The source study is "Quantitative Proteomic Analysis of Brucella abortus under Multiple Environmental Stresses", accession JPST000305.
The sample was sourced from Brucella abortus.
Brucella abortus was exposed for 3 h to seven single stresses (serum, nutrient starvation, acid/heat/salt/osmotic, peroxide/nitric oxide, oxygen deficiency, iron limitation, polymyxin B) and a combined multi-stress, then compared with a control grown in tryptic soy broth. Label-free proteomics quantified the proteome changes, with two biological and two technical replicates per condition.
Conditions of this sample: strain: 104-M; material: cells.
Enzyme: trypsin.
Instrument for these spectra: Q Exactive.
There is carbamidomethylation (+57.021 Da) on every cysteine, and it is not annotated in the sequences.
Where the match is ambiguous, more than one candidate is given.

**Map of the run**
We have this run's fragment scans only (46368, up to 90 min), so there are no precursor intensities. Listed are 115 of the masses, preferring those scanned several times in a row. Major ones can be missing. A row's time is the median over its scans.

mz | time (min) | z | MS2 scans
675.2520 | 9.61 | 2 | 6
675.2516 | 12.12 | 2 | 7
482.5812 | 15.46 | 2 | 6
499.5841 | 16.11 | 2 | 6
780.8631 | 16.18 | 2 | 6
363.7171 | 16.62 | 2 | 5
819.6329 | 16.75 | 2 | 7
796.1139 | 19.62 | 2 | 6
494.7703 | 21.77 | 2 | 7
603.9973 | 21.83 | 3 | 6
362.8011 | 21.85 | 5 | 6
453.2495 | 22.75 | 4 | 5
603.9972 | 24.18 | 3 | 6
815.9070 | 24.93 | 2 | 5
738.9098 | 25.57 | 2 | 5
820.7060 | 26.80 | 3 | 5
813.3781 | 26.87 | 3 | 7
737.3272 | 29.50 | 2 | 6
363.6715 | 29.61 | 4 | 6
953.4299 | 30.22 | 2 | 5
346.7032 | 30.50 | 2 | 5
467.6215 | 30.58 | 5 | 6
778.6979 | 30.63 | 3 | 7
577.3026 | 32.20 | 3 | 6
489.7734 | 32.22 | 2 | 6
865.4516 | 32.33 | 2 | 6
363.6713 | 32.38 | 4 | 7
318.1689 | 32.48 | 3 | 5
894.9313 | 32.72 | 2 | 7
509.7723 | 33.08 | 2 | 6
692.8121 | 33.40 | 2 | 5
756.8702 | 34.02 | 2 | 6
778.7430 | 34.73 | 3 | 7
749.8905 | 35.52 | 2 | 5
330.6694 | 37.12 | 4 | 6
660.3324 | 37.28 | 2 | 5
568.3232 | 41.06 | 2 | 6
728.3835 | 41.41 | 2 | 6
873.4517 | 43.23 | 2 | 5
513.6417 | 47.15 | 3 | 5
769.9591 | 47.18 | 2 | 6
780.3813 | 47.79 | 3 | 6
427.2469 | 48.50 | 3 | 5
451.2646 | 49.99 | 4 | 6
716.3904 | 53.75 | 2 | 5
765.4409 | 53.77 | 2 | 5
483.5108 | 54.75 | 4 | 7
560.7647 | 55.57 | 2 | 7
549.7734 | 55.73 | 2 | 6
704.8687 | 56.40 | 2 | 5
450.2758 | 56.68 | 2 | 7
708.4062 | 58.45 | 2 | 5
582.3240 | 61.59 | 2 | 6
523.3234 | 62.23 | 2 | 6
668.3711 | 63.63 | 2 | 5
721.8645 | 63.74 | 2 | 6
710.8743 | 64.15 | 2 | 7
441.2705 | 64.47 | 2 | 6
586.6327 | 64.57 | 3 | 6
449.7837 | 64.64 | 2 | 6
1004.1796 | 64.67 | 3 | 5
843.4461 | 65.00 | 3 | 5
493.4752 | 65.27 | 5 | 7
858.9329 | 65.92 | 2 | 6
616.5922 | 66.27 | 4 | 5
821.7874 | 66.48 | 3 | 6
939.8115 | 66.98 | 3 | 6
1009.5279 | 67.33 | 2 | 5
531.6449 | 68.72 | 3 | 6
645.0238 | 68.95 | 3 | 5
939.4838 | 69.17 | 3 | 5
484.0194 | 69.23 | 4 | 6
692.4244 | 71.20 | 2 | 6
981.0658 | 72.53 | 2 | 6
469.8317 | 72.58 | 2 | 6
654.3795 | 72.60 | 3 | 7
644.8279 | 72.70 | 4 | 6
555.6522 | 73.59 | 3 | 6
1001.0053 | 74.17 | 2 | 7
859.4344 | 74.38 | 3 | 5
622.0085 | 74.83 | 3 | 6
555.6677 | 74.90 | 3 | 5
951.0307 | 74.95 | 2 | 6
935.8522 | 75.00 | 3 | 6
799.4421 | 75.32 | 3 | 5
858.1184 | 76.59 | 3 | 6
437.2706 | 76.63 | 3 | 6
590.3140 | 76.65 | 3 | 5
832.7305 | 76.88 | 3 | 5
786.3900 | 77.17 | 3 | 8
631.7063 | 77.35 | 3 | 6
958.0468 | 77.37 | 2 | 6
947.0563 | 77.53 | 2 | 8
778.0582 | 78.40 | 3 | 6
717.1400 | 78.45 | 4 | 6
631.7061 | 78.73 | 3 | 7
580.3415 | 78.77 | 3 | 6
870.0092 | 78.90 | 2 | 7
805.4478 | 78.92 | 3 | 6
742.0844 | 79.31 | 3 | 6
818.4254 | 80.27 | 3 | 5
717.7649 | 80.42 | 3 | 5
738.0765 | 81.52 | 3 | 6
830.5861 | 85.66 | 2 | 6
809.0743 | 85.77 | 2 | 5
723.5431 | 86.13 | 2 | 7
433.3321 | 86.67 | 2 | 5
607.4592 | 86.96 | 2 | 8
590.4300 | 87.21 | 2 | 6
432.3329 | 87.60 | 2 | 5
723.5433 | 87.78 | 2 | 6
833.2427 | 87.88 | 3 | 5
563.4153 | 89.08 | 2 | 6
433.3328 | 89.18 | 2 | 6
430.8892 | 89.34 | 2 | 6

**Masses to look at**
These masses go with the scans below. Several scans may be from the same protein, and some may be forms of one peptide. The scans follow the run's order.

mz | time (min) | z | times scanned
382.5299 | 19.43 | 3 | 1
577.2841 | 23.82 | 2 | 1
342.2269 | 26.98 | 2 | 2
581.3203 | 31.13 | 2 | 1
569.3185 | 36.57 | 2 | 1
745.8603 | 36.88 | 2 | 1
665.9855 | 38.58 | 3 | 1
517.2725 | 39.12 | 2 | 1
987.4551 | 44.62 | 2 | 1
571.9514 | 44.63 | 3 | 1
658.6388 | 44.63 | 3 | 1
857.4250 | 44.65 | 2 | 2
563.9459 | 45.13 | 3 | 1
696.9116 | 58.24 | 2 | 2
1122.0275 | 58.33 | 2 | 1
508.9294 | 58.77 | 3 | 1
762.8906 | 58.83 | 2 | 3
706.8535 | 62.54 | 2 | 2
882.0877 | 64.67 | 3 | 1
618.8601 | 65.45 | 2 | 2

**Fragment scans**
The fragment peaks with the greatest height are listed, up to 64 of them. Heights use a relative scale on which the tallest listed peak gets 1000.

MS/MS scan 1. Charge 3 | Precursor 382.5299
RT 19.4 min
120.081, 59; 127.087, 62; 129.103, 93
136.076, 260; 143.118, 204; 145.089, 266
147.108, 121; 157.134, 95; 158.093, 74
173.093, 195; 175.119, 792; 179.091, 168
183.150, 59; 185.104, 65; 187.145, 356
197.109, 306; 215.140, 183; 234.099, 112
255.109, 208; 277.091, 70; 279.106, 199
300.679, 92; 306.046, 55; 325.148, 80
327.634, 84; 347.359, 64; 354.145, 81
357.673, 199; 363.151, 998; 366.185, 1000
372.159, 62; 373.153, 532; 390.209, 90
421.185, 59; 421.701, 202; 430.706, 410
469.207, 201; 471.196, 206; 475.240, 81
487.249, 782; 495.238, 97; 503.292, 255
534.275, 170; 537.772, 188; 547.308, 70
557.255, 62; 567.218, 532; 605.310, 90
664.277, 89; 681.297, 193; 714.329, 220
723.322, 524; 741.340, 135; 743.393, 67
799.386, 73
Peak assignments:
mz,ion
175.119,y1+
366.185,y6++
430.706,y7++
487.249,y8++
537.772,y9++
173.093,b2+
158.093,y1-NH3+
714.329,y6-NH3+
357.673,y6-NH3++
421.701,y7-H2O++
557.255,int PMRGD
Best match: ATIEPMRGDR (very strong, 99%)
Protein: DNA gyrase subunit A (gyrA, Q57D40)

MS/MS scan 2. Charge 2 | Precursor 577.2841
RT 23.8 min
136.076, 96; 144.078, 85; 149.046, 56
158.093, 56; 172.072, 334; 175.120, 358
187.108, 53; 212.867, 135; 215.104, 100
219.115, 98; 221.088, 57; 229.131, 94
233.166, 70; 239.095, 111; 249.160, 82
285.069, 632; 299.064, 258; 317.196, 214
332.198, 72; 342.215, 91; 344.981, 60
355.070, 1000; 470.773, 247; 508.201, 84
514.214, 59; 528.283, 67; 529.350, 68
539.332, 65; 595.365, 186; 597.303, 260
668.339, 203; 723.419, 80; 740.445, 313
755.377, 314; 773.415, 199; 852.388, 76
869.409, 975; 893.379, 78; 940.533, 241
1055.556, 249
Peak assignments:
mz,ion
175.120,y1+
597.303,y5+
668.339,y6+
755.377,y7+
869.409,y8+
172.072,b2+
158.093,y1-NH3+
852.388,y8-NH3+
144.078,a2+
136.076,imm. Y
Best match: NGINSAYTTGR (very strong, 99%)
Protein: DNA gyrase subunit A (gyrA, Q57D40)

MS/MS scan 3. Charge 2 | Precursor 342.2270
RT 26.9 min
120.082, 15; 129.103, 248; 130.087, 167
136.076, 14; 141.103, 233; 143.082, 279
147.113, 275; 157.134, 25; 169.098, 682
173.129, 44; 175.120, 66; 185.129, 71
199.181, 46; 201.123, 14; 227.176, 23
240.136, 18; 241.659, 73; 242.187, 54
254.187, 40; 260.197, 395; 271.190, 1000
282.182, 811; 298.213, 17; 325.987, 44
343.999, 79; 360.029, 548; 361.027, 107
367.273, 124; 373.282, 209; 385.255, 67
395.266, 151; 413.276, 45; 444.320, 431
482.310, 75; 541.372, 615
Peak assignments:
mz,ion
147.113,y1+
260.197,y2+
373.282,y3+
444.320,y4+
541.372,y5+
271.190,y5++
143.082,b2+
240.136,b3+
129.103,y1-H2O+
130.087,y1-NH3+
242.187,y2-H2O+
141.103,int AP-CO
157.134,int AI-CO
169.098,int AP
185.129,int AI
199.181,int IL-CO
227.176,int IL
282.182,int PAI
298.213,int AIL
395.266,int PAIL
Best match: AAPAILK (very strong, 99%)
Protein: Cell division coordinator CpoB (cpoB, Q57BI7)

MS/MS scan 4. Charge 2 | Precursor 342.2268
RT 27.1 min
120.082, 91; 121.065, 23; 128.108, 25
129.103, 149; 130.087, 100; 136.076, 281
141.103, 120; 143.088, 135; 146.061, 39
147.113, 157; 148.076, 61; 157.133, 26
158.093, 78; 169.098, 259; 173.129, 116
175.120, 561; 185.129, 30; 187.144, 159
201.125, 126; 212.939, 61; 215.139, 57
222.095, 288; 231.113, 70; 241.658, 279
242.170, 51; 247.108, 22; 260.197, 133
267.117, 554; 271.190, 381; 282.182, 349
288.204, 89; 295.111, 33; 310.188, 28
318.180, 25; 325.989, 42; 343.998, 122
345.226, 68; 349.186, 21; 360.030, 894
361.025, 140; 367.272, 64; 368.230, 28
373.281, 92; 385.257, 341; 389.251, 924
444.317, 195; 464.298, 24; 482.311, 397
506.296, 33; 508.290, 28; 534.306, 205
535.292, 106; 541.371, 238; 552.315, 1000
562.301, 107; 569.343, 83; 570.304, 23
Same precursor as scan 3 and at about the same time. Recurring here: that scan's y1+, y2+, y3+, y4+, y5+ and y5++.
Peak assignments:
mz,ion
147.113,y1+
260.197,y2+
373.281,y3+
444.317,y4+
541.371,y5+
271.190,y5++
129.103,y1-H2O+
130.087,y1-NH3+
Best match: AAPAILK (strong, 90%)
Protein: Cell division coordinator CpoB (cpoB, Q57BI7)

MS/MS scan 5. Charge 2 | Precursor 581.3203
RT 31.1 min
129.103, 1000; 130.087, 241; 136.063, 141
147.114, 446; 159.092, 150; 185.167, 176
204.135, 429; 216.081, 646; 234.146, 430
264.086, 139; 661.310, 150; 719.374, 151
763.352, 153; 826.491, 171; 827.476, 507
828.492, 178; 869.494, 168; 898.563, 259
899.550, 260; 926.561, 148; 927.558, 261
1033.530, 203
Peak assignments:
mz,ion
147.114,y1+
204.135,y2+
719.374,y7+
1033.530,y11+
827.476,b9+
129.103,y1-H2O+
130.087,y1-NH3+
Best match: KSAGVVGEVMGK (strong, 90%)
Protein: DNA gyrase subunit A (gyrA, Q57D40)

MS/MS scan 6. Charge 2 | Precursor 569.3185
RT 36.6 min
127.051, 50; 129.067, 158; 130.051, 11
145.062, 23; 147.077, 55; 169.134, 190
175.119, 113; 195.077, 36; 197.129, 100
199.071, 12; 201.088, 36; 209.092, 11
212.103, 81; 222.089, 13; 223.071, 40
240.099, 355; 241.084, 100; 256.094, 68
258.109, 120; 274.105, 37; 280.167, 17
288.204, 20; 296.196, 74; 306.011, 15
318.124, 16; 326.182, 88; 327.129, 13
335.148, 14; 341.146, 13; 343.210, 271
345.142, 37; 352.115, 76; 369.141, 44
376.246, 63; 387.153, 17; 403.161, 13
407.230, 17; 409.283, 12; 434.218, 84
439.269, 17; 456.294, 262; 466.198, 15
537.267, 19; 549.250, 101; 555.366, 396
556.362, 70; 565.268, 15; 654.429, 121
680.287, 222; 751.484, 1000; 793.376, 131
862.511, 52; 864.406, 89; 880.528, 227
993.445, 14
Peak assignments:
mz,ion
175.119,y1+
343.210,y3+
456.294,y4+
555.366,y5+
654.429,y6+
751.484,y7+
376.246,y7++
880.528,y8+
258.109,b2+
387.153,b3+
326.182,y3-NH3+
439.269,y4-NH3+
862.511,y8-H2O+
240.099,b2-H2O+
241.084,b2-NH3+
369.141,b3-H2O+
466.198,b4-H2O+
565.268,b5-H2O+
169.134,int PV-CO
197.129,int PV
296.196,int PVV
409.283,int PVVL
Best match: EQEPVVLPAR (very strong, 99%)
Protein: DNA gyrase subunit A (gyrA, Q57D40)
Probably mixed in: GSEALMDVCR, 2+, precursor 569.26. Ions: b2+ 145.062, b3+ 274.105, y2+ 335.148, b4+ 345.142, y3+ 434.218, y4+ 549.250, y5+ 680.287, y6+ 793.376, y7+ 864.406

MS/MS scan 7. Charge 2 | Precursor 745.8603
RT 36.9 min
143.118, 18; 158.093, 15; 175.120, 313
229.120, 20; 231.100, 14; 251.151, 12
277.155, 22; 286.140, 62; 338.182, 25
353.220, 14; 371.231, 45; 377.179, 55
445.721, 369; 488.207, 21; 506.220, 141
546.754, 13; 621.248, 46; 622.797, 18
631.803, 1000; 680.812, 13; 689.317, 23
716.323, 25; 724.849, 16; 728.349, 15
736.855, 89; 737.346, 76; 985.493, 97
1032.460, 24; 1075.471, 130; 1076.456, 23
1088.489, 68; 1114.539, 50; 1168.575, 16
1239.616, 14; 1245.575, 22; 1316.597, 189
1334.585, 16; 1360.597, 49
Peak assignments:
mz,ion
175.120,y1+
377.179,y3+
506.220,y4+
621.248,y5+
445.721,y7++
546.754,y9++
631.803,y11++
689.317,y12++
229.120,b2+
286.140,b3+
985.493,b9+
1114.539,b10+
1316.597,b12+
158.093,y1-NH3+
488.207,y4-H2O+
1075.471,y9-NH3+
1245.575,y11-NH3+
622.797,y11-H2O++
1360.597,y12-NH3+
736.855,precursor-H2O++
737.346,precursor-NH3++
Best match: IDGISDLRDESDR (very strong, 99%)
Protein: DNA gyrase subunit A (gyrA, Q57D40)

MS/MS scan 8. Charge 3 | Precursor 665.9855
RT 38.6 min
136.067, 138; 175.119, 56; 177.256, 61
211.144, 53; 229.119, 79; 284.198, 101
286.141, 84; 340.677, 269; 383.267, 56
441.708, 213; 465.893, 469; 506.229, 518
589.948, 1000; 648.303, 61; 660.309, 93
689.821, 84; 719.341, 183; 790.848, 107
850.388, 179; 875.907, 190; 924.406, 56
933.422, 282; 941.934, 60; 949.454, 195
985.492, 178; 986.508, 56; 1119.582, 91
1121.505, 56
Compared with scan 7, the neutral mass is about 505.23 Da heavier. Recurring here: scan 7's b2+, b3+, b9+ and y1+. Shifted by that mass, divided by the ion's charge: scan 7's y12++ to 941.934 (y16++ here).
Peak assignments:
mz,ion
175.119,y1+
340.677,y5++
441.708,y7++
506.229,y8++
589.948,y15+++
941.934,y16++
229.119,b2+
286.141,b3+
985.492,b9+
689.821,y11-NH3++
790.848,y13-NH3++
875.907,y15-NH3++
933.422,y16-NH3++
660.309,precursor-NH3+++
Best match: IDGISDLRDESDREGYR (strong, 90%)
Protein: DNA gyrase subunit A (gyrA, Q57D40)

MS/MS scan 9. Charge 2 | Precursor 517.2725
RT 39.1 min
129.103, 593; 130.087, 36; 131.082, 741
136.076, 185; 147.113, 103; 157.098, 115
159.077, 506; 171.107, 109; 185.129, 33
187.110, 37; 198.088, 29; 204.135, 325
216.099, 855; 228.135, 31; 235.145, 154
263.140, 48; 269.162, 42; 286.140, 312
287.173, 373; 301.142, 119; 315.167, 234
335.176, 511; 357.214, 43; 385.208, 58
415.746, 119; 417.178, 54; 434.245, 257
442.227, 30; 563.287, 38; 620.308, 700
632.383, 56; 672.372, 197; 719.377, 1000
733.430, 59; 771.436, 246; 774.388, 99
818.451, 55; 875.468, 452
Compared with scan 5, this peptide measures about 128.10 Da lighter. Shared peaks include scan 5's y1+, y2+ and y7+.
Peak assignments:
mz,ion
147.113,y1+
204.135,y2+
335.176,y3+
434.245,y4+
563.287,y5+
620.308,y6+
719.377,y7+
818.451,y8+
875.468,y9+
159.077,b2+
216.099,b3+
315.167,b4+
129.103,y1-H2O+
130.087,y1-NH3+
187.110,y2-NH3+
198.088,b3-H2O+
131.082,a2+
287.173,a4+
157.098,int GV
228.135,int AGV
286.140,int VGE
385.208,int VVGE
417.178,int GEVM
Best match: SAGVVGEVMGK (very strong, 99%)
Protein: DNA gyrase subunit A (gyrA, Q57D40)

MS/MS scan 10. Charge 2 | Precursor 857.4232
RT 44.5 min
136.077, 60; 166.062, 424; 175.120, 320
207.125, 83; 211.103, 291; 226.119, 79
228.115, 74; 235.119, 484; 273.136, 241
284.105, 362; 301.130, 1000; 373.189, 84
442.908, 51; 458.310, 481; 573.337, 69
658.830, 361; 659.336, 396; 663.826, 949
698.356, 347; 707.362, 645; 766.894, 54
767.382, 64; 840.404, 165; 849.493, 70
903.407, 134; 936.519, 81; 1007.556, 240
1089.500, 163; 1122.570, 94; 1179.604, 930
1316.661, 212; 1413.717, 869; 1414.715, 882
Peak assignments:
mz,ion
175.120,y1+
458.310,y4+
573.337,y5+
849.493,y7+
936.519,y8+
1007.556,y9+
1179.604,y11+
1316.661,y12+
658.830,y12++
1413.717,y13+
707.362,y13++
301.130,b2+
698.356,y13-H2O++
766.894,y14-H2O++
767.382,y14-NH3++
273.136,a2+
207.125,int HP-CO
235.119,int HP
136.077,imm. Y
659.336,y12++ isotope
1414.715,y13+ isotope
Best match: YHPHGDASIYDALVR (very strong, 99%)
Protein: DNA gyrase subunit A (gyrA, Q57D40)

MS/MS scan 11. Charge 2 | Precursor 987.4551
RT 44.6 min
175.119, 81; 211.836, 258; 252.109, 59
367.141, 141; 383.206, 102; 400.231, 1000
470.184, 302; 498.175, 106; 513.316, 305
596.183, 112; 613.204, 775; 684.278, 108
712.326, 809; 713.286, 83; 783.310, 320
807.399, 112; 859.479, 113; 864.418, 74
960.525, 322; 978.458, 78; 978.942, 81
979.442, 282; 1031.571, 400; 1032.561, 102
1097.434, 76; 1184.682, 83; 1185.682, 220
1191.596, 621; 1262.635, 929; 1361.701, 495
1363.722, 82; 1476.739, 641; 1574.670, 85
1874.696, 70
Peak assignments:
mz,ion
175.119,y1+
400.231,y3+
513.316,y4+
859.479,y7+
960.525,y8+
1031.571,y9+
1191.596,y10+
1262.635,y11+
1361.701,y12+
1476.739,y13+
807.399,y14++
864.418,y15++
498.175,b4+
613.204,b5+
783.310,b7+
1574.670,b14+
383.206,y3-NH3+
596.183,b5-NH3+
470.184,a4+
978.458,precursor-H2O++
978.942,precursor-NH3++
252.109,int NH
Best match: MDNHDVACATFAQIPQR (very strong, 99%)
Protein: Cell division coordinator CpoB (cpoB, Q57BI7)

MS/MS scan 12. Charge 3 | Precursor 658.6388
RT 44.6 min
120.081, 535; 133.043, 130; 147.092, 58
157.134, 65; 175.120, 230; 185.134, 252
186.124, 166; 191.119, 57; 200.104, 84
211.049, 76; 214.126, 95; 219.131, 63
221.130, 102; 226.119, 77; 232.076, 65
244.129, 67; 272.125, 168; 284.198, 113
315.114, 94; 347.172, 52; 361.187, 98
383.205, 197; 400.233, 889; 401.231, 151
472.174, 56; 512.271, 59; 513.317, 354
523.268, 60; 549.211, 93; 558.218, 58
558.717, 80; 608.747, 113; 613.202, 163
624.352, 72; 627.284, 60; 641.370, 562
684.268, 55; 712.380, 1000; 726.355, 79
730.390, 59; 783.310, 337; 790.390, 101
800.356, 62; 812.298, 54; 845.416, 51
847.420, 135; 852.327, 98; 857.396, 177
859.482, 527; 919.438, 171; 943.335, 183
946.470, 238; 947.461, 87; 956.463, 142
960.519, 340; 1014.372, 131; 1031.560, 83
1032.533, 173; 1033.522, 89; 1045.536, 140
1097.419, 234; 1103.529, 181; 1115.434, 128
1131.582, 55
Same neutral mass as scan 11, at another charge and at about the same time. Shared peaks include that scan's b5+, b7+, y1+, y3+, y4+, y7+, y8+ and y9+.
Peak assignments:
mz,ion
175.120,y1+
400.233,y3+
513.317,y4+
641.370,y5+
859.482,y7+
960.519,y8+
1031.560,y9+
613.202,b5+
783.310,b7+
943.335,b8+
472.174,b8++
1014.372,b9+
1115.434,b10+
558.218,b10++
383.205,y3-NH3+
624.352,y5-NH3+
1097.419,b10-H2O+
549.211,b10-H2O++
200.104,int AQ
226.119,int PQ
232.076,int AC
347.172,int FAQ
120.081,imm. F
133.043,imm. C(cam)
558.717,b10++ isotope
Best match: MDNHDVACATFAQIPQR (very strong, 99%)
Protein: Cell division coordinator CpoB (cpoB, Q57BI7)

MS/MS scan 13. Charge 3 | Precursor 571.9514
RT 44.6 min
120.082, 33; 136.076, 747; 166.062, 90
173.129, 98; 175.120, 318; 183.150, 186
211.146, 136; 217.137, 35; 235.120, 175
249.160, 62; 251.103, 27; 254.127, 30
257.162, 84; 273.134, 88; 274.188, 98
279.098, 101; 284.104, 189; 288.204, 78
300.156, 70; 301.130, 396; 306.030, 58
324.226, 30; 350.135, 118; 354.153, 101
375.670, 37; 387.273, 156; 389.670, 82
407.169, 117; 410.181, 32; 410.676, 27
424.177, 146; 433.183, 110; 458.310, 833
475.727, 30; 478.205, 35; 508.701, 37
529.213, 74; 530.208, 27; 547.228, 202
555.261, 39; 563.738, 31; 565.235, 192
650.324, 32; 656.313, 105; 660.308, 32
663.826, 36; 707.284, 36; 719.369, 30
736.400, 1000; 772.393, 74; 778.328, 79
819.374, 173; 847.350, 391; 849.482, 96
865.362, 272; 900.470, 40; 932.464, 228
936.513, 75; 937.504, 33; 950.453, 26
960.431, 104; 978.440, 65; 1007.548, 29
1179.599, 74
Same neutral mass as scan 10, in a different charge state and at about the same time. Shared peaks include that scan's b2+, y1+, y4+, y7+, y8+, y9+ and y11+.
Peak assignments:
mz,ion
175.120,y1+
274.188,y2+
387.273,y3+
458.310,y4+
736.400,y6+
849.482,y7+
936.513,y8+
1007.548,y9+
1179.599,y11+
301.130,b2+
707.284,b6+
354.153,b6++
778.328,b7+
389.670,b7++
865.362,b8+
433.183,b8++
978.440,b9+
257.162,y2-NH3+
719.369,y6-NH3+
650.324,y12-NH3++
847.350,b8-H2O+
424.177,b8-H2O++
960.431,b9-H2O+
273.134,a2+
950.453,a9+
235.120,int HP
251.103,int YD-CO
279.098,int YD
300.156,int DAL
350.135,int YDA
407.169,int PHGD
478.205,int PHGDA
565.235,int PHGDAS
136.076,imm. Y
Best match: YHPHGDASIYDALVR (very strong, 99%)
Protein: DNA gyrase subunit A (gyrA, Q57D40)

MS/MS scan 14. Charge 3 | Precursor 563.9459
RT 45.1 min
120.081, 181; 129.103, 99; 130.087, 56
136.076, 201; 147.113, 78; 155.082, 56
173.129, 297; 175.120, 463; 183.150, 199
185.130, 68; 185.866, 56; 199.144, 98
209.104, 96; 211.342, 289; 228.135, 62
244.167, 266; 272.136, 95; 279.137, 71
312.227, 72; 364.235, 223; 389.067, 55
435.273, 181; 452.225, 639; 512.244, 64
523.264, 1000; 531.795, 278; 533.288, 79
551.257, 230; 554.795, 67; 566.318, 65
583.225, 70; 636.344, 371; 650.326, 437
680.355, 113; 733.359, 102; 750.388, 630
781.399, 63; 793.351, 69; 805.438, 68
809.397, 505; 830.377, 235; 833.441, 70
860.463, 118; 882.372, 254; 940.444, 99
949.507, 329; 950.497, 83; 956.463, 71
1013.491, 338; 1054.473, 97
Peak assignments:
mz,ion
175.120,y1+
452.225,y3+
523.264,y4+
636.344,y5+
750.388,y6+
364.235,b3+
435.273,b4+
566.318,b5+
680.355,b6+
809.397,b7+
940.444,b8+
1054.473,b9+
272.136,y2-NH3+
733.359,y6-NH3+
781.399,a7+
185.130,int LA
209.104,int HA
228.135,int NL
136.076,imm. Y
Best match: ILHAMNEMNLAYNR (very strong, 99%)
Protein: DNA gyrase subunit A (gyrA, Q57D40)

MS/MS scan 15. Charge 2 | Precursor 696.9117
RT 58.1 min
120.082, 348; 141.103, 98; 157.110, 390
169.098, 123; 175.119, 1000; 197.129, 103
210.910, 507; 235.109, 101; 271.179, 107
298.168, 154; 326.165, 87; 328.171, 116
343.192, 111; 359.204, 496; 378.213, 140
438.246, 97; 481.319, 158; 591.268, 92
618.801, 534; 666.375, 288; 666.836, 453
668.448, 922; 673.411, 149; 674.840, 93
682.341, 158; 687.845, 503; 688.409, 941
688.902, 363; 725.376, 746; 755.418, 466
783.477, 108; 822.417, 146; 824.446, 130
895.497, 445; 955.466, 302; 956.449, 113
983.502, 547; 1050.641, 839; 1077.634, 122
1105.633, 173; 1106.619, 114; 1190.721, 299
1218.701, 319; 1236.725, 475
Peak assignments:
mz,ion
175.119,y1+
668.448,y6+
783.477,y7+
1050.641,y10+
1236.725,y11+
343.192,b2+
725.376,b6+
824.446,b7+
895.497,b8+
1105.633,b10+
1218.701,b11+
157.110,y1-H2O+
271.179,y2-NH3+
481.319,y4-NH3+
326.165,b2-NH3+
1077.634,a10+
688.409,precursor-NH3++
141.103,int PA-CO
169.098,int PA
Best match: RWPAVDVAPLIR (very strong, 99%)
Protein: DNA gyrase subunit A (gyrA, Q57D40)

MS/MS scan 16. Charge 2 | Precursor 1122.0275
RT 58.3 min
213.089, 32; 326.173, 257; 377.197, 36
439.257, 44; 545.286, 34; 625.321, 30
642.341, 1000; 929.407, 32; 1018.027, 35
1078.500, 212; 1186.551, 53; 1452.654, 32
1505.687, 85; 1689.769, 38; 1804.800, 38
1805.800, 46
Peak assignments:
mz,ion
377.197,y3+
545.286,y5+
642.341,y6+
929.407,y9+
1186.551,y12+
1689.769,y17+
1804.800,y18+
213.089,b2+
326.173,b3+
439.257,b4+
625.321,y6-NH3+
1805.800,y18+ isotope
Best match: DPLIDGQGNFGSIDGDPPAAMR (strong, 90%)
Protein: DNA gyrase subunit A (gyrA, Q57D40)

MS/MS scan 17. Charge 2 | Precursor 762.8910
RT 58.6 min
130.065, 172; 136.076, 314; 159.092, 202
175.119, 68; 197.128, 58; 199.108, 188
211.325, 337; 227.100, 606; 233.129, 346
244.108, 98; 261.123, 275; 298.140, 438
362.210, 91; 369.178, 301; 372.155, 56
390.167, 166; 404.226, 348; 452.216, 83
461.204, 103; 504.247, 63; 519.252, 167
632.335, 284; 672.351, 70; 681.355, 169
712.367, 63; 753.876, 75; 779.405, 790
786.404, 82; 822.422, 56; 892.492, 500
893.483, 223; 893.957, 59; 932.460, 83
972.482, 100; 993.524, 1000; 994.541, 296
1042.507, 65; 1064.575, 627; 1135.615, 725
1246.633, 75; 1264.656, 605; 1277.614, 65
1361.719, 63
Peak assignments:
mz,ion
175.119,y1+
404.226,y3+
519.252,y4+
632.335,y5+
779.405,y6+
892.492,y7+
993.524,y8+
1064.575,y9+
1135.615,y10+
1264.656,y11+
1361.719,y12+
681.355,y12++
261.123,b2+
390.167,b3+
461.204,b4+
1246.633,y11-H2O+
672.351,y12-H2O++
372.155,b3-H2O+
233.129,a2+
753.876,precursor-H2O++
298.140,int PEA
362.210,int TLF
369.178,int PEAA
136.076,imm. Y
Best match: YPEAATLFIDTQR (very strong, 99%)
Protein: Cell division coordinator CpoB (cpoB, Q57BI7)

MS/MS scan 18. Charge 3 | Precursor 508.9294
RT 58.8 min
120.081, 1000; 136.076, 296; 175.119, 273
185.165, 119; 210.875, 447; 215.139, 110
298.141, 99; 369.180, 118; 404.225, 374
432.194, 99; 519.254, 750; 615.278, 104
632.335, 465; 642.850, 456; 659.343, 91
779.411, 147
The same neutral mass as scan 17, at another charge and at about the same time. Shared peaks include that scan's y1+, y3+, y4+, y5+ and y6+.
Peak assignments:
mz,ion
175.119,y1+
404.225,y3+
519.254,y4+
632.335,y5+
779.411,y6+
615.278,b6-H2O+
215.139,int TL
298.141,int PEA
369.180,int PEAA
120.081,imm. F
136.076,imm. Y
Best match: YPEAATLFIDTQR (strong, 90%)
Protein: Cell division coordinator CpoB (cpoB, Q57BI7)

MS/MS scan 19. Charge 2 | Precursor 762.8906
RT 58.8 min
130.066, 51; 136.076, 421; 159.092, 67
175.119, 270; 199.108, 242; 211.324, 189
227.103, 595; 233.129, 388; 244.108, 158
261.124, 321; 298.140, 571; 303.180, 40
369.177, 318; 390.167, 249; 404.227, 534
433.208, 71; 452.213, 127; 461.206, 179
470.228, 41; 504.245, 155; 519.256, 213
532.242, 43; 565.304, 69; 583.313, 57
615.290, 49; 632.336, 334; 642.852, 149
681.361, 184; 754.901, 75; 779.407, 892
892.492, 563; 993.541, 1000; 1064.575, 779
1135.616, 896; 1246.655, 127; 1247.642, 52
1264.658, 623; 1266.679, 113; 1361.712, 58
Same neutral mass as scan 18, in a different charge state and at about the same time. Recurring here: scan 18's y1+, y3+, y4+, y5+ and y6+.
Peak assignments:
mz,ion
175.119,y1+
303.180,y2+
404.227,y3+
519.256,y4+
632.336,y5+
779.407,y6+
892.492,y7+
993.541,y8+
1064.575,y9+
1135.616,y10+
1264.658,y11+
1361.712,y12+
681.361,y12++
261.124,b2+
390.167,b3+
461.206,b4+
532.242,b5+
1246.655,y11-H2O+
1247.642,y11-NH3+
233.129,a2+
433.208,a4+
504.245,a5+
199.108,int PE-CO
227.103,int PE
298.140,int PEA
369.177,int PEAA
470.228,int PEAAT
583.313,int PEAATL
136.076,imm. Y
Best match: YPEAATLFIDTQR (very strong, 99%)
Protein: Cell division coordinator CpoB (cpoB, Q57BI7)

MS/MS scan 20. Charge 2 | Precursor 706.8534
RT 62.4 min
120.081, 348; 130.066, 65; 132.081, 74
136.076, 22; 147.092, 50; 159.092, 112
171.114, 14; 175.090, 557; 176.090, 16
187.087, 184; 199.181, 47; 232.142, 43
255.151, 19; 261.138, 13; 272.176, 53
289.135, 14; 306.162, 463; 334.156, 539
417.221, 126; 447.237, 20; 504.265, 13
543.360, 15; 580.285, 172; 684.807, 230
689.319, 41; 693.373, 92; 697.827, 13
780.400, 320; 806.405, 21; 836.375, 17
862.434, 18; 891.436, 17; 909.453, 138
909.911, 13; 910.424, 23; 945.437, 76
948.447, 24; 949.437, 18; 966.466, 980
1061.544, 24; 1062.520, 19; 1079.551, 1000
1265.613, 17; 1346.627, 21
Peak assignments:
mz,ion
232.142,y2+
417.221,y4+
580.285,y5+
693.373,y6+
780.400,y7+
909.453,y8+
966.466,y9+
1079.551,y10+
1265.613,y11+
334.156,b2+
447.237,b3+
504.265,b4+
891.436,y8-H2O+
948.447,y9-H2O+
949.437,y9-NH3+
1061.544,y10-H2O+
1062.520,y10-NH3+
306.162,a2+
171.114,int LG
120.081,imm. F
136.076,imm. Y
159.092,imm. W
Best match: FWLGESLYGQGR (very strong, 99%)
Protein: Cell division coordinator CpoB (cpoB, Q57BI7)

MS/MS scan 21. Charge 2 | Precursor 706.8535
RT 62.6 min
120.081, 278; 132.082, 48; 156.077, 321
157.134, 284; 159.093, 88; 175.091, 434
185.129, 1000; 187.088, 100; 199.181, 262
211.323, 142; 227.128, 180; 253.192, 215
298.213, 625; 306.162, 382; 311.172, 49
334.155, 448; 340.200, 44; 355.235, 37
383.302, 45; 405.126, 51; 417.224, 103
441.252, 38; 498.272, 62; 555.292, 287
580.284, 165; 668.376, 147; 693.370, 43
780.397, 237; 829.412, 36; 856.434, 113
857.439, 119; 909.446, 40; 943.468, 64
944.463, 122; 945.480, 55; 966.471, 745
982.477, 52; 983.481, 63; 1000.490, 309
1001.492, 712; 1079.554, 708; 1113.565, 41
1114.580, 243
The same precursor as scan 20 and at about the same time. The peaks in common include that scan's b2+, y4+, y5+, y6+, y7+, y8+, y9+ and y10+.
Peak assignments:
mz,ion
417.224,y4+
580.284,y5+
693.370,y6+
780.397,y7+
909.446,y8+
966.471,y9+
1079.554,y10+
334.155,b2+
306.162,a2+
120.081,imm. F
159.093,imm. W
Best match: FWLGESLYGQGR (very strong, 99%)
Protein: Cell division coordinator CpoB (cpoB, Q57BI7)

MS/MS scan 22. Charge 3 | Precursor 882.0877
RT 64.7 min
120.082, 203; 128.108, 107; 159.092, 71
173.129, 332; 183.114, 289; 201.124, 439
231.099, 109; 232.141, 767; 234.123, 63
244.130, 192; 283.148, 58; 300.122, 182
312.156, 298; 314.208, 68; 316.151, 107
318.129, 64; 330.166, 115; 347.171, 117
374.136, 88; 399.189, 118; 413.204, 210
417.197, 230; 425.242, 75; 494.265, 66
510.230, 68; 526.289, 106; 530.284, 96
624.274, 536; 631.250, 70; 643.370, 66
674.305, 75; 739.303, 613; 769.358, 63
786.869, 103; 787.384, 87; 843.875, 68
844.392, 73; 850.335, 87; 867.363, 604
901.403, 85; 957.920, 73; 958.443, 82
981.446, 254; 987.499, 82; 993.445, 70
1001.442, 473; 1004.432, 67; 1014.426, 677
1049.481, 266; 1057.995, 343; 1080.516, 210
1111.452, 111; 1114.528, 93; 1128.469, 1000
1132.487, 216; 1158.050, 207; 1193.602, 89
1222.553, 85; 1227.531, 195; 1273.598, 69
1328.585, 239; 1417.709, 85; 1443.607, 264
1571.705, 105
Peak assignments:
mz,ion
232.141,y2+
347.171,y3+
510.230,y4+
624.274,y5+
739.303,y6+
867.363,y7+
1014.426,y8+
1128.469,y9+
1227.531,y10+
1328.585,y11+
1443.607,y12+
1571.705,y13+
843.875,y14++
957.920,y16++
1001.442,y17++
1057.995,y18++
1114.528,y19++
1158.050,y20++
1222.553,y21++
201.124,b2+
330.166,b3+
417.197,b4+
530.284,b5+
643.370,b6+
1417.709,b13+
850.335,y7-NH3+
1111.452,y9-NH3+
1049.481,y18-NH3++
183.114,b2-H2O+
312.156,b3-H2O+
399.189,b4-H2O+
173.129,a2+
231.099,int TE
244.130,int DK
300.122,int TES-H2O
314.208,int SLL
316.151,int LSD
318.129,int TES
120.082,imm. F
Best match: VTESLLSDIDKDTVNFQDNYDGR (very strong, 99%)
Protein: DNA gyrase subunit A (gyrA, Q57D40)

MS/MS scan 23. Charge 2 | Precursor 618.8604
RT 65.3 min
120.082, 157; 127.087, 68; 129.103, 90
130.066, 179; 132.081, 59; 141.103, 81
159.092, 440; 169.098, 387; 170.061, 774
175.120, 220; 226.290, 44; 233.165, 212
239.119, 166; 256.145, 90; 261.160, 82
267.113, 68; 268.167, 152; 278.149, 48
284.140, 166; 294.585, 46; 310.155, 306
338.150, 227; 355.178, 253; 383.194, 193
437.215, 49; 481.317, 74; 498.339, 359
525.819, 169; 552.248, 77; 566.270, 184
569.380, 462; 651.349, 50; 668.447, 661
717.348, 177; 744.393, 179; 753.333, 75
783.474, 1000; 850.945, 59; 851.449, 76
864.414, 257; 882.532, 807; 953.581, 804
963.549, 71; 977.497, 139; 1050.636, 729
Compared with scan 15, the neutral mass is about 156.10 Da lighter. The peaks in common include that scan's y1+, y6+, y7+ and y10+.
Peak assignments:
mz,ion
175.120,y1+
498.339,y4+
569.380,y5+
668.447,y6+
783.474,y7+
882.532,y8+
953.581,y9+
1050.636,y10+
525.819,y10++
284.140,b2+
355.178,b3+
481.317,y4-NH3+
256.145,a2+
141.103,int PA-CO
169.098,int PA
268.167,int PAV
383.194,int PAVD
159.092,imm. W
Best match: WPAVDVAPLIR (very strong, 99%)
Protein: DNA gyrase subunit A (gyrA, Q57D40)

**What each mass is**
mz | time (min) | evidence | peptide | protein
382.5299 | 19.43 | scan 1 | ATIEPMRGDR | gyrA
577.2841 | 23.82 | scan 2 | NGINSAYTTGR | gyrA
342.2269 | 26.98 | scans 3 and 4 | AAPAILK | cpoB
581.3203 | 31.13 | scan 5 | KSAGVVGEVMGK | gyrA
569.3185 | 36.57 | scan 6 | EQEPVVLPAR | gyrA
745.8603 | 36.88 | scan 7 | IDGISDLRDESDR | gyrA
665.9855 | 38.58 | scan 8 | IDGISDLRDESDREGYR | gyrA
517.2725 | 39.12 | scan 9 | SAGVVGEVMGK | gyrA
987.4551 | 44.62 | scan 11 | MDNHDVACATFAQIPQR | cpoB
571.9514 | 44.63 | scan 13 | YHPHGDASIYDALVR | gyrA
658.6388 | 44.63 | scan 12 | MDNHDVACATFAQIPQR | cpoB
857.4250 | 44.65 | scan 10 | YHPHGDASIYDALVR | gyrA
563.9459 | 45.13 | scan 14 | ILHAMNEMNLAYNR | gyrA
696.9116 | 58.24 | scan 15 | RWPAVDVAPLIR | gyrA
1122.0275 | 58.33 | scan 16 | DPLIDGQGNFGSIDGDPPAAMR | gyrA
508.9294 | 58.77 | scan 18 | YPEAATLFIDTQR | cpoB
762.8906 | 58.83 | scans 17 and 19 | YPEAATLFIDTQR | cpoB
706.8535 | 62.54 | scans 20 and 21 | FWLGESLYGQGR | cpoB
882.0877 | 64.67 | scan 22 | VTESLLSDIDKDTVNFQDNYDGR | gyrA
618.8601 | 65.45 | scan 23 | WPAVDVAPLIR | gyrA

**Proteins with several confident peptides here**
- Scans 1, 2, 5, 6, 7, 8, 9, 10, 13, 14, 15, 16, 22 and 23: 13 peptides of DNA gyrase subunit A (gyrA, Q57D40). These scans cover residues 52-65, 69-95, 104-125, 134-166, 231-241, 250-259, 289-305 and 417-428 of its 922 residues.
- Scans 3, 4, 11, 12, 17, 18, 19, 20 and 21: 4 peptides of Cell division coordinator CpoB (cpoB, Q57BI7). These scans cover residues 405-429, 451-467 and 471-477 of its 488 residues.